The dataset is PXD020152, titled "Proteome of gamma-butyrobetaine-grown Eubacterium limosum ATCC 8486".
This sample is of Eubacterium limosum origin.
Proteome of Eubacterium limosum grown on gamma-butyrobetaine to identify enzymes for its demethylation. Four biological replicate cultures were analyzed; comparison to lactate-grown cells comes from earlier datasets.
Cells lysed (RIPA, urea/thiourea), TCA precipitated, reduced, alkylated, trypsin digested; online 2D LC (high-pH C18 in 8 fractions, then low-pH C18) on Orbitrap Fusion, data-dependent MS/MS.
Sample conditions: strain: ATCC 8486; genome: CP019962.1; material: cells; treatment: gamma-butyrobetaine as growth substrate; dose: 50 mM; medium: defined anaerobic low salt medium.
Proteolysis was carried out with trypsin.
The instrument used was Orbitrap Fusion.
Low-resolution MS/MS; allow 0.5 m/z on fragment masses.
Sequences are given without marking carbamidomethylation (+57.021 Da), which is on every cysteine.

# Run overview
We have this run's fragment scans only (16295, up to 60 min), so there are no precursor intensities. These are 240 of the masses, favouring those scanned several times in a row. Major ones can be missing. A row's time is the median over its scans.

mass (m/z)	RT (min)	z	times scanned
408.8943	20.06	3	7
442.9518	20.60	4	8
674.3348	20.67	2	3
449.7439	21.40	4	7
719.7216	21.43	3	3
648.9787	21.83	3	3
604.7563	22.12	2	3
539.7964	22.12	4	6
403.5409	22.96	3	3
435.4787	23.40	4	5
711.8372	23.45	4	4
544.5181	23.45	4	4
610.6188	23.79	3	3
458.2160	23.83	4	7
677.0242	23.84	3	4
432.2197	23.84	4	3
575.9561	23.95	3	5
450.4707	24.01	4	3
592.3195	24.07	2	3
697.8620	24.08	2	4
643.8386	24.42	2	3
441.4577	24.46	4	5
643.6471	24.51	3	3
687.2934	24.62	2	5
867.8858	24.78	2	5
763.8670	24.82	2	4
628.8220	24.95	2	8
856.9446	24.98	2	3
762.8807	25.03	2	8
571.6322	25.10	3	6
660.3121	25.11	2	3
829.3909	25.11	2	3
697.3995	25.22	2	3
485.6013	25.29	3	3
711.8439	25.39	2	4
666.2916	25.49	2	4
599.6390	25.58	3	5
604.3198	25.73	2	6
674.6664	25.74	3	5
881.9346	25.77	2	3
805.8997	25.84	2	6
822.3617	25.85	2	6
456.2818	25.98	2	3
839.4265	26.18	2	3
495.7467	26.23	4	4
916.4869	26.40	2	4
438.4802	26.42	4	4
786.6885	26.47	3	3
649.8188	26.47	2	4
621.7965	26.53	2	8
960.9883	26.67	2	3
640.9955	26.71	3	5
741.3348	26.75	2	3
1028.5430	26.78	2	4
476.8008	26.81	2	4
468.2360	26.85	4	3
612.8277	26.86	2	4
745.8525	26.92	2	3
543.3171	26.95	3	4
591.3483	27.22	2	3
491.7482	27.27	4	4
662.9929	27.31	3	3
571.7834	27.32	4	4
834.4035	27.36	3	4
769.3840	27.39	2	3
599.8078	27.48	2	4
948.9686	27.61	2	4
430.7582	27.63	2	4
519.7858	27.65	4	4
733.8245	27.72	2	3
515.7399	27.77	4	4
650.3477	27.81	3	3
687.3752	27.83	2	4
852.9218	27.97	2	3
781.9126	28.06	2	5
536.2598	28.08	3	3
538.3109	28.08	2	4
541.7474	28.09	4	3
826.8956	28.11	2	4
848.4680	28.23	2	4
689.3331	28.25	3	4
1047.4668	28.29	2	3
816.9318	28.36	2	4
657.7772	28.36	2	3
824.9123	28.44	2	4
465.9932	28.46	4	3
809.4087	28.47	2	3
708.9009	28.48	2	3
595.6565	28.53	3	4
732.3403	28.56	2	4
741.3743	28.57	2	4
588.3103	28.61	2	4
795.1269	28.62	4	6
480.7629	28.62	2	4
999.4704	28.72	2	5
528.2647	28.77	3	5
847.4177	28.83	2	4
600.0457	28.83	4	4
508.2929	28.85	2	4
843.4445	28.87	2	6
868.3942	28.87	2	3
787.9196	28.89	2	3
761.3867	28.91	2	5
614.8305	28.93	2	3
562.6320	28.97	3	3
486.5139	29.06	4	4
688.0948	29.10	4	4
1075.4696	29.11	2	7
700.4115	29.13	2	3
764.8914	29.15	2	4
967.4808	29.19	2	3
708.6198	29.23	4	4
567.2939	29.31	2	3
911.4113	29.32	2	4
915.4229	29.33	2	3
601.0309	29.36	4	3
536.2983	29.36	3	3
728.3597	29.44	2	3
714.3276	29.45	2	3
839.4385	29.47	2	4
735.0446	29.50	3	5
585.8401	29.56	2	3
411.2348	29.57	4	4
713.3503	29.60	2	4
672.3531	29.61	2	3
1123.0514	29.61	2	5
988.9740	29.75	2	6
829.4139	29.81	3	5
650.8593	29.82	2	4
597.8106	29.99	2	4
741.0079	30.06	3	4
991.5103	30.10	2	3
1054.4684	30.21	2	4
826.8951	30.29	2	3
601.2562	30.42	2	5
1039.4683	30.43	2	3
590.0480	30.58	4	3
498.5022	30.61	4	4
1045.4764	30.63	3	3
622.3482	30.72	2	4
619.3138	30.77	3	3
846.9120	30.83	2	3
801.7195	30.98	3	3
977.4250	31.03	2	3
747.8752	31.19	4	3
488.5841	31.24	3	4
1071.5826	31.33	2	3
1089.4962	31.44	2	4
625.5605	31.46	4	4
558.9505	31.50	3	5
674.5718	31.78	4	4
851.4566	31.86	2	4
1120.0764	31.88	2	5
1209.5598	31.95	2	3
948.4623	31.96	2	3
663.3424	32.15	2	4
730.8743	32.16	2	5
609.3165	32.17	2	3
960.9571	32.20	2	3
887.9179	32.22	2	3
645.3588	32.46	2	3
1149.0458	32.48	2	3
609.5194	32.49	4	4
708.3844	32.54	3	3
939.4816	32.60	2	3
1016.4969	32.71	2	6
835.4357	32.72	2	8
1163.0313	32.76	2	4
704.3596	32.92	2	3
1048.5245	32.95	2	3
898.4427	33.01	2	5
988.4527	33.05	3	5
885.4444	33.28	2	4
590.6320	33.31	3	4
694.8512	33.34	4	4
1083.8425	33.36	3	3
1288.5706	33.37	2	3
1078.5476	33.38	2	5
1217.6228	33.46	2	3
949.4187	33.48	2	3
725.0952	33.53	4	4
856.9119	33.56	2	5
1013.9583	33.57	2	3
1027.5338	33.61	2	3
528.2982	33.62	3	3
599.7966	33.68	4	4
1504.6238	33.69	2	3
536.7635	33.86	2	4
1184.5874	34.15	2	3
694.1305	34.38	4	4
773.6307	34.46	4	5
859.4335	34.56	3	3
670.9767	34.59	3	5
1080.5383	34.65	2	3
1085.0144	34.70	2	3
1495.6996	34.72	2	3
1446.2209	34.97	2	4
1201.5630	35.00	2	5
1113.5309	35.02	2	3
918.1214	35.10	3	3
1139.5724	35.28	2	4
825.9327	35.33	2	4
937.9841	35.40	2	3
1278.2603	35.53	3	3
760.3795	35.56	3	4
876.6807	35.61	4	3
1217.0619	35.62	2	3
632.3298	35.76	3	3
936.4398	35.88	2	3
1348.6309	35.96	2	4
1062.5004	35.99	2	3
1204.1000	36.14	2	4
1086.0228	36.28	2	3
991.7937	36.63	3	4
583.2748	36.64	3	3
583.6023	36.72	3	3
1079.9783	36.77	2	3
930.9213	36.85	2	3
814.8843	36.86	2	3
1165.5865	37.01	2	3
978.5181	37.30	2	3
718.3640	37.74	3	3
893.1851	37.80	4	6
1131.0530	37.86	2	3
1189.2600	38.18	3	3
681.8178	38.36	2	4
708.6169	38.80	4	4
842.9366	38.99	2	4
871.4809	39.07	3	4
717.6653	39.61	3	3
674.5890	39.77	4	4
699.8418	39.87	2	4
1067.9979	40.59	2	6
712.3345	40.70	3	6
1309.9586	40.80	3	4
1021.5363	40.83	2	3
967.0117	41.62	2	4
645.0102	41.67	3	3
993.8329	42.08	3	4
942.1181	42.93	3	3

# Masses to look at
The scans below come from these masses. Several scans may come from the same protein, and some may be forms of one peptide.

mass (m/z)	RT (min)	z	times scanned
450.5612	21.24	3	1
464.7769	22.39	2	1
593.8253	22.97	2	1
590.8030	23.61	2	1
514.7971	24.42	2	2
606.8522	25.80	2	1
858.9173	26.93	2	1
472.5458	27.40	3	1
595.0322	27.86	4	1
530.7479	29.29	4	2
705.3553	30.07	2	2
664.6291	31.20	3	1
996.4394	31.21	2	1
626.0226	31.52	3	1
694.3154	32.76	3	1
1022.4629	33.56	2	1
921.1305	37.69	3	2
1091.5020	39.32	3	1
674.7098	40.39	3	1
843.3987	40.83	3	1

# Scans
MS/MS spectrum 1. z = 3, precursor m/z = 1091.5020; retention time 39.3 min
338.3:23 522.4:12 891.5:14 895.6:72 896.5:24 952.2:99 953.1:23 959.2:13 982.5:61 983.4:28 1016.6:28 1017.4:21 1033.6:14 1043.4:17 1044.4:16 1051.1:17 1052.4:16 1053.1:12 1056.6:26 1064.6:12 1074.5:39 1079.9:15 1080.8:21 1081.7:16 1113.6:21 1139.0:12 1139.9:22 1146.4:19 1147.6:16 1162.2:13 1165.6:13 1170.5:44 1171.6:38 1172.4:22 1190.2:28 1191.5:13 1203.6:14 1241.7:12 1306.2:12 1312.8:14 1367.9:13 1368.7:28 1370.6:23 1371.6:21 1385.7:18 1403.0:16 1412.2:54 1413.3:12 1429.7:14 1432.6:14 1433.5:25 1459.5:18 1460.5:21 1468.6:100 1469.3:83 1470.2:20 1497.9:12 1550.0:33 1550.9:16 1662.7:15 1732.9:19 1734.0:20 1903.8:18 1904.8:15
Fragment assignments: 338.3: y(2) +YR; 522.4: y(4) +AI; 982.5: y(8); 1113.6: y(9) +M; 1170.5: y(10) +G; 1241.7: y(11) +A; 1370.6: y(12) +E; 1429.7: y(27)^2; 1064.6: b(11); 1165.6: b(12) +T; 1385.7: b(14) +GY; 1732.9: b(17) +YLA; 895.6: b(18)^2 +G; 952.2: b(19)^2 +I; 1016.6: b(20)^2 +E; 1052.4: b(21)^2 +A; 1080.8: b(22)^2 +G; 1146.4: b(23)^2 +M; 1468.6: b(29)^2; 1550.0: b(30)^2 +Y; 1306.2: y(24)-H2O^2; 983.4: y(8) isotope; 1171.6: y(10) isotope; 1371.6: y(12) isotope; 1734.0: b(17) isotope
Matches:
- VVDTTGAGDTFTGYYLAGIEAGMSDEEAIYR 90%

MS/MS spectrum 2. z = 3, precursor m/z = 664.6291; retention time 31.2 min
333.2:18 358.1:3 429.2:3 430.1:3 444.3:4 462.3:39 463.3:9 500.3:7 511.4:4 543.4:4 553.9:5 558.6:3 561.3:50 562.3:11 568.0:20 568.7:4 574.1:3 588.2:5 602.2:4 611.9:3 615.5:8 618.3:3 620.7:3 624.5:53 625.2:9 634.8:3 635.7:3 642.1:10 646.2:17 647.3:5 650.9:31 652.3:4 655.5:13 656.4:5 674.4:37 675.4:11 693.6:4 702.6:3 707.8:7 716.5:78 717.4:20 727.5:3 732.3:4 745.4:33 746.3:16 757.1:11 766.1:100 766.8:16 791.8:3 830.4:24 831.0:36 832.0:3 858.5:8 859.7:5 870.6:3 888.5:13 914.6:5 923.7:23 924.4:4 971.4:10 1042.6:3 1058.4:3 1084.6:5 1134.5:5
Fragment assignments: 333.2: y(3) +DAK; 462.3: y(4) +E; 561.3: y(5) +V; 674.4: y(6) +L; 745.4: y(7) +A; 858.5: y(8) +L; 511.4: y(9)^2 +Y; 870.6: y(15)^2; 971.4: b(8); 1134.5: b(9) +Y; 568.0: b(9)^2; 624.5: b(10)^2 +L; 716.5: b(12)^2 +AL; 766.1: b(13)^2 +V; 830.4: b(14)^2 +E; 923.7: b(16)^2 +DA; 444.3: y(4)-H2O; 727.5: y(7)-H2O; 650.9: b(11)-H2O^2; 757.1: b(13)-H2O^2; 463.3: y(4) isotope; 562.3: y(5) isotope; 675.4: y(6) isotope; 746.3: y(7) isotope; 859.7: y(8) isotope
Matches:
- DHEDESEEYLALVEDAK 99%

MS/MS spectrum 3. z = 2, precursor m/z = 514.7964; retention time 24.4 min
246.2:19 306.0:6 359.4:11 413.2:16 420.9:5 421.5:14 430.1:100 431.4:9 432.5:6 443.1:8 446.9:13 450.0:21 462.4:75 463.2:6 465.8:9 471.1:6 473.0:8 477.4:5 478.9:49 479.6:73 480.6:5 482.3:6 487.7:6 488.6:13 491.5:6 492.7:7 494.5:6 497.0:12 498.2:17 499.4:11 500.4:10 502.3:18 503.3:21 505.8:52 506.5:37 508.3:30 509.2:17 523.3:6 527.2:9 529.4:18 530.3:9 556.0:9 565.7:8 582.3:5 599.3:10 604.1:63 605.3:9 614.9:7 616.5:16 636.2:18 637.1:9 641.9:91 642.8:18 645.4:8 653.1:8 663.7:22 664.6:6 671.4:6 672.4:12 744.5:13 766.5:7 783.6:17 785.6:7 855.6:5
Fragment assignments: 246.2: y(2) +AR; 359.4: y(3) +L; 529.4: y(5) +VA; 616.5: y(6) +S; 744.5: y(7) +Q; 413.2: b(4); 599.3: b(6) +SV; 783.6: b(8) +AL; 482.3: b(5)-H2O; 582.3: b(6)-NH3; 766.5: b(8)-NH3; 430.1: y(4) or y(8)^2; 505.8: precursor-H2O^2; 530.3: y(5) isotope
Matches:
- GLNQSVALAR 99%

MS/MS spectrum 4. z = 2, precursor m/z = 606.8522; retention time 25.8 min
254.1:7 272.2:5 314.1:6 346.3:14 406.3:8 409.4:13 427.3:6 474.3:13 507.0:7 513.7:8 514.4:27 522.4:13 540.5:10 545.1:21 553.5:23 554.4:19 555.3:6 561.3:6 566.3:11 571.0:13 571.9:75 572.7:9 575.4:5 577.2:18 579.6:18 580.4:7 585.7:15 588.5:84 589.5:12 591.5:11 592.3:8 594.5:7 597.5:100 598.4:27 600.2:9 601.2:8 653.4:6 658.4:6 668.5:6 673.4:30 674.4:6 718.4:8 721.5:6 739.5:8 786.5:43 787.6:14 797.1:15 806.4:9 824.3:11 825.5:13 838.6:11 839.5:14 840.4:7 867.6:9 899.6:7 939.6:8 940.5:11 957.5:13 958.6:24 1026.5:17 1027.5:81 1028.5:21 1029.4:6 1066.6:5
Fragment assignments: 346.3: y(3) +AQK; 474.3: y(4) +Q; 673.4: y(6) +QA; 786.5: y(7) +L; 899.6: y(8) +I; 507.0: y(9)^2 +L; 314.1: b(3) +EAL; 427.3: b(4) +I; 540.5: b(5) +L; 668.5: b(6) +Q; 739.5: b(7) +A; 867.6: b(8) +Q; 409.4: b(4)-H2O; 721.5: b(7)-H2O; 839.5: a(8); 597.5: precursor-H2O^2; 674.4: y(6) isotope; 787.6: y(7) isotope
Matches:
- EALILQAQAQK 99%

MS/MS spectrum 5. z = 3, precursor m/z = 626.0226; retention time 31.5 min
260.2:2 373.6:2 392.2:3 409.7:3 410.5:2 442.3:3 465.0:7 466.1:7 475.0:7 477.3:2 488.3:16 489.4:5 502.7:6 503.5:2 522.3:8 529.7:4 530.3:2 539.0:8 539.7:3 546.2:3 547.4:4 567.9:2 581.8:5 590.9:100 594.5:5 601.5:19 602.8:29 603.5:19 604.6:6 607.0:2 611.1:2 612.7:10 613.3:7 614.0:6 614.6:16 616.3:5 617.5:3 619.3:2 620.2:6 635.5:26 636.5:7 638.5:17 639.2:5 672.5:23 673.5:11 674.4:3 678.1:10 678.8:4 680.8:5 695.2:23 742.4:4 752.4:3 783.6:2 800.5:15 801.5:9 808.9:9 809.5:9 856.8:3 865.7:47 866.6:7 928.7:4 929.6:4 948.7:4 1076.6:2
Fragment assignments: 260.2: y(2) +IK; 488.3: y(4) +DI; 601.5: y(5) +I; 672.5: y(6) +A; 800.5: y(7) +Q; 928.7: y(8) +Q; 465.0: y(8)^2; 678.1: y(12)^2; 522.3: b(5); 635.5: b(6) +L; 948.7: b(9) +PSE; 475.0: b(9)^2; 1076.6: b(10) +Q; 539.0: b(10)^2; 638.5: b(12)^2 +QA; 695.2: b(13)^2 +I; 752.4: b(14)^2 +D; 808.9: b(15)^2 +I; 865.7: b(16)^2 +I; 602.8: b(11)^2 or y(16)^3; 489.4: y(4) isotope; 636.5: b(6) isotope; 673.5: y(6) isotope
Matches:
- ASHILLPSEQQAIDIIK 99%

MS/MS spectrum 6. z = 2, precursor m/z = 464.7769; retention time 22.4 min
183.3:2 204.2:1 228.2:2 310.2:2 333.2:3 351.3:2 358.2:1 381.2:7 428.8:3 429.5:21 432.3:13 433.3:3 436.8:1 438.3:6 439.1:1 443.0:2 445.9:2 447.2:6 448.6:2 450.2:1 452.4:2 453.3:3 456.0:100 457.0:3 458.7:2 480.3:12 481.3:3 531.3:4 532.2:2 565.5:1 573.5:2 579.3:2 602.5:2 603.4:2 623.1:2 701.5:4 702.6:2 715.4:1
Fragment assignments: 333.2: y(3) +EGK; 432.3: y(4) +V; 531.3: y(5) +V; 602.5: y(6) +A; 701.5: y(7) +V; 381.2: b(4)-NH3; 480.3: b(5)-NH3; 456.0: precursor-H2O^2; 433.3: y(4) isotope; 481.3: b(5)-NH3 isotope; 532.2: y(5) isotope
Matches:
- QVVAVVEGK 99%

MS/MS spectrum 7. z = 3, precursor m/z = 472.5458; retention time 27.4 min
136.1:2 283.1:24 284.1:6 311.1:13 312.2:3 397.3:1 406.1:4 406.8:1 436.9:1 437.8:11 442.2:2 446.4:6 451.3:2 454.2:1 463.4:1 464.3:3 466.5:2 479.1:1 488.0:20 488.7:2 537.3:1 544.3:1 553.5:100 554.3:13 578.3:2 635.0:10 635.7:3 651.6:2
Fragment assignments: 406.1: y(7)^2; 488.0: y(8)^2 +Y; 553.5: y(9)^2 +M; 635.0: y(10)^2 +Y; 311.1: b(2) +FY; 442.2: b(3) +M; 283.1: a(2)
Matches:
- FYMYGVDHPMR 90%

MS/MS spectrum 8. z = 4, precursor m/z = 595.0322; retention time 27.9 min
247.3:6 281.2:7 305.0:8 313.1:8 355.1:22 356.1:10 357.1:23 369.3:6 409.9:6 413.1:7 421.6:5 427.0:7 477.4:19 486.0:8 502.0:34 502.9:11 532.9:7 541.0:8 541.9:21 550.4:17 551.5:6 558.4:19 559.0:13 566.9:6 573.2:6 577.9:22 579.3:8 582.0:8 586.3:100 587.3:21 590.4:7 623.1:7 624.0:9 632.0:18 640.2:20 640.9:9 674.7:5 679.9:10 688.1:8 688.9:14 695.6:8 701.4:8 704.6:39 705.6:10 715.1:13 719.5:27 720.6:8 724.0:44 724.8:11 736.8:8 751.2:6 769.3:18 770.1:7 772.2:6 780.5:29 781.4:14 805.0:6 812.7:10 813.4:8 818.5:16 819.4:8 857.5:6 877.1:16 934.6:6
Fragment assignments: 590.4: y(5); 719.5: y(6) +E; 818.5: y(7) +V; 502.0: y(9)^2 +AL; 558.4: y(10)^2 +L; 640.2: y(11)^2 +Y; 704.6: y(12)^2 +E; 769.3: y(13)^2 +E; 812.7: y(14)^2 +S; 877.1: y(15)^2 +E; 934.6: y(16)^2 +D; 313.1: b(5)^2; 550.4: b(9)^2; 632.0: b(10)^2 +Y; 724.0: b(12)^2 +LA; 780.5: b(13)^2 +L; 720.6: y(6) isotope; 819.4: y(7) isotope
Matches:
- KDHEDESEEYLALVEDAKEK 99%

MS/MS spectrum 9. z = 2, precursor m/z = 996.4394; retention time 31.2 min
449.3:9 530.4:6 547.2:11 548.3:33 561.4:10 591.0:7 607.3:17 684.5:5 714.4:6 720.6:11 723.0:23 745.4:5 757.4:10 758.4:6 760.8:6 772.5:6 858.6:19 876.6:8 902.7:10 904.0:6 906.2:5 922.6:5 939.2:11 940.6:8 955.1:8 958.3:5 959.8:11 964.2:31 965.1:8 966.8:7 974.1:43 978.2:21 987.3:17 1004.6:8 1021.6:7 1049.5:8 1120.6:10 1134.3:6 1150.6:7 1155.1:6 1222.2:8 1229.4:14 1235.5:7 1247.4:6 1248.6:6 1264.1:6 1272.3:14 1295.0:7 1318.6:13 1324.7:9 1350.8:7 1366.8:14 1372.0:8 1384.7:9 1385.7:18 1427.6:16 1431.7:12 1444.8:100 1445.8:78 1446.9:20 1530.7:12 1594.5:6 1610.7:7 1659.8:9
The same neutral mass as scan 2, in a different charge state and at about the same time. The peaks in common include that scan's y(5), y(7) and y(8).
Fragment assignments: 561.4: y(5); 745.4: y(7) +AL; 858.6: y(8) +L; 1021.6: y(9) +Y; 1150.6: y(10) +E; 1366.8: y(12) +SE; 1610.7: y(14) +DE; 939.2: y(16)^2 +HE; 1318.6: b(11); 1431.7: b(12) +L; 1530.7: b(13) +V; 1659.8: b(14) +E; 1004.6: y(9)-NH3
Matches:
- DHEDESEEYLALVEDAK 99%

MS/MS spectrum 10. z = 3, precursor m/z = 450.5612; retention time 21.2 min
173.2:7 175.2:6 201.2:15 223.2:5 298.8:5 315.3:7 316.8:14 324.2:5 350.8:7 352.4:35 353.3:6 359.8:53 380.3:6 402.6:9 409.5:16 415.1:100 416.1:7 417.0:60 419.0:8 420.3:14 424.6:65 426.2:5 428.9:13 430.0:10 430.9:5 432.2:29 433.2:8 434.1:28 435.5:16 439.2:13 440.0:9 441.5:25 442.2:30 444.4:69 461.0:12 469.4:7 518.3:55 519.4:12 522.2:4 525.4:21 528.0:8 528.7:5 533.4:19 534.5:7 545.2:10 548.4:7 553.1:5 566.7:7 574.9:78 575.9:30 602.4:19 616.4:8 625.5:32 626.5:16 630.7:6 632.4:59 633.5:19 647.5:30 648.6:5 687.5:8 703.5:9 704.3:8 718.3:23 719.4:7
Fragment assignments: 518.3: y(5); 647.5: y(6) +E; 324.2: y(6)^2; 718.3: y(7) +A; 359.8: y(7)^2; 409.5: y(8)^2 +V; 533.4: b(5); 632.4: b(6) +V; 316.8: b(6)^2; 703.5: b(7) +A; 352.4: b(7)^2; 417.0: b(8)^2 +E; 566.7: b(11)^2 +GDQ; 201.2: y(2)-NH3; 602.4: b(12)^2 or y(12)-H2O^2; 519.4: y(5) isotope; 534.5: b(5) isotope; 633.5: b(6) isotope; 648.6: y(6) isotope; 719.4: y(7) isotope
Matches:
- KFDAAVAEGDQAK 99%

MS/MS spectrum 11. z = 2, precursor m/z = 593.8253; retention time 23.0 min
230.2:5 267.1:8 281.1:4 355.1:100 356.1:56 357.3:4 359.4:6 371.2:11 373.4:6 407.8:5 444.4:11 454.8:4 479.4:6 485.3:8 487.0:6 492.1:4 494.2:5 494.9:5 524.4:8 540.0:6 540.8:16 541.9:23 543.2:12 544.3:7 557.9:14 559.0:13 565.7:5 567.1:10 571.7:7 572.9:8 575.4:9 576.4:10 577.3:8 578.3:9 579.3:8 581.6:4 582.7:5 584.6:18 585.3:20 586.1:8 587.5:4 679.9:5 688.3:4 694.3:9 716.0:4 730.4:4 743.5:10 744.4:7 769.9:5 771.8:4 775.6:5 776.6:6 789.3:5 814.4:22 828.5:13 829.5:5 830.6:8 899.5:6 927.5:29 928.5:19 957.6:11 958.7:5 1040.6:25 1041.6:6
Fragment assignments: 373.4: y(3) +ILK; 444.4: y(4) +A; 830.6: y(8); 543.2: b(5); 743.5: b(7) +AE; 814.4: b(8) +A; 927.5: b(9) +I; 1040.6: b(10) +L; 928.5: b(9) isotope; 1041.6: b(10) isotope
Matches:
- RAEGEAEAILK 99%

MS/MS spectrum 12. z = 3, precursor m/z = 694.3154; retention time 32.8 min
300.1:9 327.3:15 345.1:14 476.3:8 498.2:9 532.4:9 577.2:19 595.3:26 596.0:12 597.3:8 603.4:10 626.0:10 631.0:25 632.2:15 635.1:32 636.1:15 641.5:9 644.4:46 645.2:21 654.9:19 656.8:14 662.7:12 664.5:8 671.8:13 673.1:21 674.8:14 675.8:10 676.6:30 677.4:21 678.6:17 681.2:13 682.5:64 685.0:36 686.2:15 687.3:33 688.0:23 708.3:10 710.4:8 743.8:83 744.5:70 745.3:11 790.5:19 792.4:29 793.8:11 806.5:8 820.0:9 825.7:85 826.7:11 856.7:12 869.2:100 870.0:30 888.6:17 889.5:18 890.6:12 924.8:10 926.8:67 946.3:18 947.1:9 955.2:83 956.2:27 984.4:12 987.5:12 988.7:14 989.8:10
Fragment assignments: 631.0: y(11)^2; 687.3: y(12)^2 +I; 743.8: y(13)^2 +I; 825.7: y(14)^2 +Y; 869.2: y(15)^2 +S; 926.8: y(16)^2 +D; 955.2: y(17)^2 +G; 345.1: b(4); 708.3: b(7) +SYI; 654.9: b(13)^2; 577.2: b(6)-H2O; 595.3: b(6) or y(10)^2
Matches:
- DGGDSYIIATEEGVMHQMK 90%

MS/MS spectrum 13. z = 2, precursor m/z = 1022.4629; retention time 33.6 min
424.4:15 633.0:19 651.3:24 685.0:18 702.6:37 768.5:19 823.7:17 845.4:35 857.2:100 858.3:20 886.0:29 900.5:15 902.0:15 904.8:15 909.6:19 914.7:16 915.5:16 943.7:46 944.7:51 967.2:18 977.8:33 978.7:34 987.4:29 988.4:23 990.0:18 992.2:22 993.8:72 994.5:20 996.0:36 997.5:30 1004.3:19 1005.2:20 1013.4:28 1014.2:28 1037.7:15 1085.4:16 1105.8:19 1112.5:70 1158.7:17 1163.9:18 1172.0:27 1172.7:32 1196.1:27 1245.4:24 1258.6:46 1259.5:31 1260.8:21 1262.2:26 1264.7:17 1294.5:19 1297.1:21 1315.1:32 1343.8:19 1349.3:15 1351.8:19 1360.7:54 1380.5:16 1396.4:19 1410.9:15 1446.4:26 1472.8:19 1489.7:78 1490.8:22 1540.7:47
Fragment assignments: 651.3: y(5); 997.5: y(8) +NTM; 1112.5: y(9) +D; 1360.7: y(11) +TF; 1489.7: y(12) +E; 909.6: y(15)^2 +NTL; 424.4: b(4)-H2O; 768.5: b(7)-NH3; 915.5: b(8)-NH3; 1013.4: precursor-H2O^2; 1490.8: y(12) isotope
Matches:
- ILNTLETFDNTMEMDEK 99%

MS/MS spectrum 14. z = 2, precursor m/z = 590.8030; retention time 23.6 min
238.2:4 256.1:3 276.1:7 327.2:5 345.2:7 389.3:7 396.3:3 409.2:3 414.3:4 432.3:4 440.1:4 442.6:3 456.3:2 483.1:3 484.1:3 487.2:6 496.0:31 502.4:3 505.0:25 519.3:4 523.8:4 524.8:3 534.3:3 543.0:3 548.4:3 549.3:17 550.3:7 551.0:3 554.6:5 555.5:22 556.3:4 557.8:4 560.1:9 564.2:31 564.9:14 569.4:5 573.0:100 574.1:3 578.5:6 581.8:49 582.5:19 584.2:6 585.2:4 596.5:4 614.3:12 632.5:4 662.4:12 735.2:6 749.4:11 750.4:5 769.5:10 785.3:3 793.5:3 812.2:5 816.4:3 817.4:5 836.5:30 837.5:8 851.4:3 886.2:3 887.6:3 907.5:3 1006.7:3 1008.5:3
Fragment assignments: 389.3: y(3) +ITR; 549.3: y(4) +C; 662.4: y(5) +I; 749.4: y(6) +S; 836.5: y(7) +S; 907.5: y(8) +A; 1008.5: y(9) +T; 505.0: y(9)^2; 555.5: y(10)^2 +T; 345.2: b(4); 432.3: b(5) +S; 519.3: b(6) +S; 632.5: b(7) +I; 496.0: y(9)-H2O^2; 256.1: b(3)-H2O; 327.2: b(4)-H2O; 414.3: b(5)-H2O; 614.3: b(7)-H2O; 581.8: precursor-H2O^2; 550.3: y(4) isotope; 750.4: y(6) isotope; 837.5: y(7) isotope
Matches:
- ATTASSICITR 99%

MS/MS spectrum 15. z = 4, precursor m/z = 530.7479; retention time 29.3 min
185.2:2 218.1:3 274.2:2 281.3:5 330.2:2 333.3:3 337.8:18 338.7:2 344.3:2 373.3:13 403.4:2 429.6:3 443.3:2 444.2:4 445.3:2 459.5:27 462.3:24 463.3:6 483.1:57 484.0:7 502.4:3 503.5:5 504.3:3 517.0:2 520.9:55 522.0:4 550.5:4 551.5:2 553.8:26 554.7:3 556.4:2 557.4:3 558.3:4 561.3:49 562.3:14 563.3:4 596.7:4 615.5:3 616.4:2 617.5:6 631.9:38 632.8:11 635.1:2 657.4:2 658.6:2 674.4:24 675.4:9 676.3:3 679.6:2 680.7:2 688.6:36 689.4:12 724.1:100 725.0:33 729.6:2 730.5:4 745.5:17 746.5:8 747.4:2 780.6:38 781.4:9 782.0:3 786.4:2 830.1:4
Against scan 2, this peptide measures about 128.10 Da heavier. The peaks in common include that scan's y(3), y(4), y(5), y(6) and y(7). Moved by the same mass, divided by the ion's charge: scan 2's b(9)^2 to 631.9 (b(10)^2 here), b(10)^2 to 688.6 (b(11)^2 here), b(12)^2 to 780.6 (b(13)^2 here), b(13)^2 to 830.1 (b(14)^2 here).
Fragment assignments: 218.1: y(2) +AK; 333.3: y(3) +D; 462.3: y(4) +E; 561.3: y(5) +V; 674.4: y(6) +L; 337.8: y(6)^2; 745.5: y(7) +A; 373.3: y(7)^2; 550.5: b(9)^2; 631.9: b(10)^2 +Y; 688.6: b(11)^2 +L; 459.5: b(11)^3; 724.1: b(12)^2 +A; 483.1: b(12)^3; 780.6: b(13)^2 +L; 520.9: b(13)^3; 830.1: b(14)^2 +V; 553.8: b(14)^3; 444.2: y(4)-H2O; 463.3: y(4) isotope; 562.3: y(5) isotope; 675.4: y(6) isotope; 746.5: y(7) isotope
Matches:
- KDHEDESEEYLALVEDAK 99%

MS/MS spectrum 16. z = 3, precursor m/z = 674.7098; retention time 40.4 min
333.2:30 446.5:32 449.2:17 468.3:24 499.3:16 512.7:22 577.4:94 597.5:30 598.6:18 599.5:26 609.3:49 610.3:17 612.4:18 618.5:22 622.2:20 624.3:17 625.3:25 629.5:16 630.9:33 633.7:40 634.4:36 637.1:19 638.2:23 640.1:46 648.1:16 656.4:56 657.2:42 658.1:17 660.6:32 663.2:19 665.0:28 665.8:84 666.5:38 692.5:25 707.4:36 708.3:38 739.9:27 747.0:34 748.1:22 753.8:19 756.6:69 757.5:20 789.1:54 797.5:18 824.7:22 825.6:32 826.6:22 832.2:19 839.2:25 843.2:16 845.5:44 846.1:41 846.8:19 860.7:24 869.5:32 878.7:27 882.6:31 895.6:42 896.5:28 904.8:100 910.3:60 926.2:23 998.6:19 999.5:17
Fragment assignments: 333.2: y(3) +EGK; 446.5: y(4) +L; 609.3: y(5) +Y; 756.6: y(6) +F; 869.5: y(7) +L; 998.6: y(8) +E; 599.5: y(10)^2 +AQ; 825.6: b(7); 449.2: b(8)^2 +A; 577.4: b(10)^2 +QE; 707.4: b(12)^2 +LF; 789.1: b(13)^2 +Y; 845.5: b(14)^2 +L; 910.3: b(15)^2 +E; 610.3: y(5) isotope; 757.5: y(6) isotope
Matches:
- KLLEELVAQELFYLEGK 99%

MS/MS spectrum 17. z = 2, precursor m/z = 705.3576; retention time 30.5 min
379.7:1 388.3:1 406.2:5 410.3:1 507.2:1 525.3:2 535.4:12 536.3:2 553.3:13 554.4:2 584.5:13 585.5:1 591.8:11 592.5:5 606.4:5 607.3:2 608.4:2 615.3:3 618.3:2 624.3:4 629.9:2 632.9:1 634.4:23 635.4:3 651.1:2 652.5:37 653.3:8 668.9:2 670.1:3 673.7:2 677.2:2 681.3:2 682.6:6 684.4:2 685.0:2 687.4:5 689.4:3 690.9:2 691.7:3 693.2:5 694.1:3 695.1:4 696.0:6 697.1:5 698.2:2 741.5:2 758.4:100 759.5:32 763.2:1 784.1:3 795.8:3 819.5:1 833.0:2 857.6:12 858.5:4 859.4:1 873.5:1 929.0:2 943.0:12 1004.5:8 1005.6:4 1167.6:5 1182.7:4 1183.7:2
Fragment assignments: 758.4: y(7); 857.6: y(8) +V; 1004.5: y(9) +F; 1167.6: y(10) +Y; 584.5: y(10)^2; 406.2: b(3) +EIY; 553.3: b(4) +F; 652.5: b(5) +V; 535.4: b(4)-H2O; 634.4: b(5)-H2O; 624.3: a(5); 536.3: b(4)-H2O isotope; 554.4: b(4) isotope; 635.4: b(5)-H2O isotope; 653.3: b(5) isotope; 759.5: y(7) isotope; 858.5: y(8) isotope; 1005.6: y(9) isotope
Matches:
- EIYFVPDSNLGR 90%

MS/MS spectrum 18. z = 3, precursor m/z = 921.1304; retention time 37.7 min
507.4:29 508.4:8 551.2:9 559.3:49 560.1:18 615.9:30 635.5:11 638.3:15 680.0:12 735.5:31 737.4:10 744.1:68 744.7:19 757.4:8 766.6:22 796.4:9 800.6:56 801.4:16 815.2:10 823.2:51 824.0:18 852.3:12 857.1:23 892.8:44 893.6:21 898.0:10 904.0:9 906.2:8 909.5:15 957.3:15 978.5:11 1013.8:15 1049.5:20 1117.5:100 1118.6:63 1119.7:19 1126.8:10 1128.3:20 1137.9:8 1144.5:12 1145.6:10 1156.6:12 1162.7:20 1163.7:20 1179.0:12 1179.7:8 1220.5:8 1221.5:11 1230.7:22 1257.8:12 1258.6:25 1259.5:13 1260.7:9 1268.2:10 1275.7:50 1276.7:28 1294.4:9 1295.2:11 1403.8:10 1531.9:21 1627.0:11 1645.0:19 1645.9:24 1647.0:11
Fragment assignments: 507.4: y(4); 635.5: y(5) +Q; 1117.5: y(9); 559.3: y(9)^2; 1230.7: y(10) +L; 615.9: y(10)^2; 680.0: y(11)^2 +Q; 744.1: y(12)^2 +Q; 800.6: y(13)^2 +I; 857.1: y(14)^2 +L; 892.8: y(15)^2 +A; 957.3: y(16)^2 +E; 1013.8: y(17)^2 +L; 1179.0: y(20)^2 +NTD; 978.5: b(8); 1049.5: b(9) +A; 1162.7: b(10) +L; 1275.7: b(11) +I; 638.3: b(11)^2; 1403.8: b(12) +Q; 1531.9: b(13) +Q; 766.6: b(13)^2; 1645.0: b(14) +L; 823.2: b(14)^2; 1128.3: b(19)^2; 1156.6: b(20)^2 +G; 1220.5: b(21)^2 +Q; 1294.4: b(22)^2 +F; 1257.8: b(11)-H2O; 757.4: b(13)-H2O^2; 508.4: y(4) isotope; 1118.6: y(9) isotope; 1276.7: b(11) isotope; 1645.9: b(14) isotope
Matches:
- EIYNTDLEALIQQLPQEQQGQFR 99%

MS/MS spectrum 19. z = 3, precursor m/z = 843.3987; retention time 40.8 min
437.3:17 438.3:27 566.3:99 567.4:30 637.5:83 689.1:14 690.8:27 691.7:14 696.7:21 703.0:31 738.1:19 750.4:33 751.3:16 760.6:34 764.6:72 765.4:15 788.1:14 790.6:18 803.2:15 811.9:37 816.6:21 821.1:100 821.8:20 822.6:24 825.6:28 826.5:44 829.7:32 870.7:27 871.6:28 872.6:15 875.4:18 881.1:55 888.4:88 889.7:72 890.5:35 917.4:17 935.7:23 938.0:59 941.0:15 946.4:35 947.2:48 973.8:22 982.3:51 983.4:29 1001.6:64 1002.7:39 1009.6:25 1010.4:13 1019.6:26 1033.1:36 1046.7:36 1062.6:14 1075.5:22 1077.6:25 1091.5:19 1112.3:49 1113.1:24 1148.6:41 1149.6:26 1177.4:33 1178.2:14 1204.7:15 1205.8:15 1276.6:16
Fragment assignments: 437.3: y(3) +MMR; 566.3: y(4) +E; 637.5: y(5) +A; 750.4: y(6) +I; 1009.6: y(9) +TSA; 690.8: y(12)^2 +QNE; 764.6: y(13)^2 +F; 821.1: y(14)^2 +L; 870.7: y(15)^2 +V; 1077.6: y(19)^2; 888.4: b(8); 1001.6: b(9) +L; 1148.6: b(10) +F; 1276.6: b(11) +Q; 760.6: b(13)^2 +NE; 946.4: b(17)^2; 982.3: b(18)^2 +A; 1046.7: b(19)^2 +E; 1112.3: b(20)^2 +M; 1177.4: b(21)^2 +M; 881.1: b(16)-H2O^2; 567.4: y(4) isotope; 751.3: y(6) isotope; 1002.7: b(9) isotope; 1010.4: y(9) isotope; 1149.6: b(10) isotope
Matches:
- TLCEGDLVLFQNETSAIAEMMR 99%

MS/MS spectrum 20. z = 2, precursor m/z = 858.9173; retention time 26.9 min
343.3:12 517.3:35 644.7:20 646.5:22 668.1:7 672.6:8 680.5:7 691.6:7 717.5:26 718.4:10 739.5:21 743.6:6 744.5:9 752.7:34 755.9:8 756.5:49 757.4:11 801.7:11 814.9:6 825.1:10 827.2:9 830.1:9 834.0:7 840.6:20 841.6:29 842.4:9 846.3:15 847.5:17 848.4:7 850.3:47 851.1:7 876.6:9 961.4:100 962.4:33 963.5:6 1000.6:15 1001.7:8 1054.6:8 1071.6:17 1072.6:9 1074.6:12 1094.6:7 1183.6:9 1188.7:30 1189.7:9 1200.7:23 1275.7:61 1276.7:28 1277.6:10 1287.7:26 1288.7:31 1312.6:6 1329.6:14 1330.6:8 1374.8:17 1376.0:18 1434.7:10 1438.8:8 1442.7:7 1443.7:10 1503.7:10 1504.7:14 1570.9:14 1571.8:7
Fragment assignments: 517.3: y(4); 646.5: y(5) +E; 717.5: y(6) +A; 961.4: y(8) +DE; 1074.6: y(9) +I; 1188.7: y(10) +N; 1275.7: y(11) +S; 1374.8: y(12) +V; 1503.7: y(13) +E; 752.7: y(13)^2; 343.3: b(3) +NVE; 756.5: b(7); 1000.6: b(9) +DE; 1071.6: b(10) +A; 1200.7: b(11) +E; 1329.6: b(12) +E; 1442.7: b(13) +L; 1570.9: b(14) +Q; 743.6: y(13)-H2O^2; 739.5: b(7)-NH3; 1054.6: b(10)-NH3; 1183.6: b(11)-NH3; 1312.6: b(12)-NH3; 850.3: precursor-H2O^2; 718.4: y(6) isotope; 757.4: b(7) isotope; 962.4: y(8) isotope; 1001.7: b(9) isotope; 1072.6: b(10) isotope; 1189.7: y(10) isotope; 1276.7: y(11) isotope; 1330.6: b(12) isotope; 1376.0: y(12) isotope; 1571.8: b(14) isotope
Matches:
- NVEVSNIDEAEELQK 99%

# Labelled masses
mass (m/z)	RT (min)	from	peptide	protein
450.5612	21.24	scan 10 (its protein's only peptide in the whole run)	KFDAAVAEGDQAK	rpsT (rests on one peptide)
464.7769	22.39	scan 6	QVVAVVEGK	Foldase (A0AAC9W4V7)
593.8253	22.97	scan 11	RAEGEAEAILK	Peptidase (A0A1H0P1M8)
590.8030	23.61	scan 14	ATTASSICITR	rbsK
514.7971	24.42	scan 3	GLNQSVALAR	rbsK
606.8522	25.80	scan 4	EALILQAQAQK	Peptidase (A0A1H0P1M8)
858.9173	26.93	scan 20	NVEVSNIDEAEELQK	arsA
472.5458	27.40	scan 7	FYMYGVDHPMR	Peptidase (A0A1H0P1M8)
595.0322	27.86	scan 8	KDHEDESEEYLALVEDAKEK	Foldase (A0AAC9W4V7)
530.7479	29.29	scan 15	KDHEDESEEYLALVEDAK	Foldase (A0AAC9W4V7)
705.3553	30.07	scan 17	EIYFVPDSNLGR	Quinolinate synthase (A0AAC9QVV3)
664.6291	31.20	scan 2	DHEDESEEYLALVEDAK	Foldase (A0AAC9W4V7)
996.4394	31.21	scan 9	DHEDESEEYLALVEDAK	Foldase (A0AAC9W4V7)
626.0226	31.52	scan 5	ASHILLPSEQQAIDIIK	Foldase (A0AAC9W4V7)
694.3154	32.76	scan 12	DGGDSYIIATEEGVMHQMK	Quinolinate synthase (A0AAC9QVV3)
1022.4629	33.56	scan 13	ILNTLETFDNTMEMDEK	Quinolinate synthase (A0AAC9QVV3)
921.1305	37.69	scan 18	EIYNTDLEALIQQLPQEQQGQFR	Foldase (A0AAC9W4V7)
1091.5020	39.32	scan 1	VVDTTGAGDTFTGYYLAGIEAGMSDEEAIYR	rbsK
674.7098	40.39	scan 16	KLLEELVAQELFYLEGK	Foldase (A0AAC9W4V7)
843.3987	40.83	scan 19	TLCEGDLVLFQNETSAIAEMMR	rbsK

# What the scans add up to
- Scans 1, 3, 14 and 19: 4 peptides of Ribokinase (rbsK, A0AAC9QXL4). These scans cover residues 39-48, 124-145 and 236-277 of its 297 residues.
- Scans 2, 5, 6, 8, 9, 15, 16 and 18: 7 peptides of Foldase (B2M23_20315, A0AAC9W4V7). These scans cover residues 4-35, 42-78 and 118-134 of its 253 residues.
- Scans 4, 7 and 11: 3 peptides of Peptidase (B2M23_19685, A0A1H0P1M8). These scans cover residues 97-107, 206-216 and 233-243 of its 317 residues.
- Scans 12, 13 and 17: 3 peptides of Quinolinate synthase (B2M23_13955, A0AAC9QVV3). These scans cover residues 141-152, 223-241 and 269-285 of its 302 residues.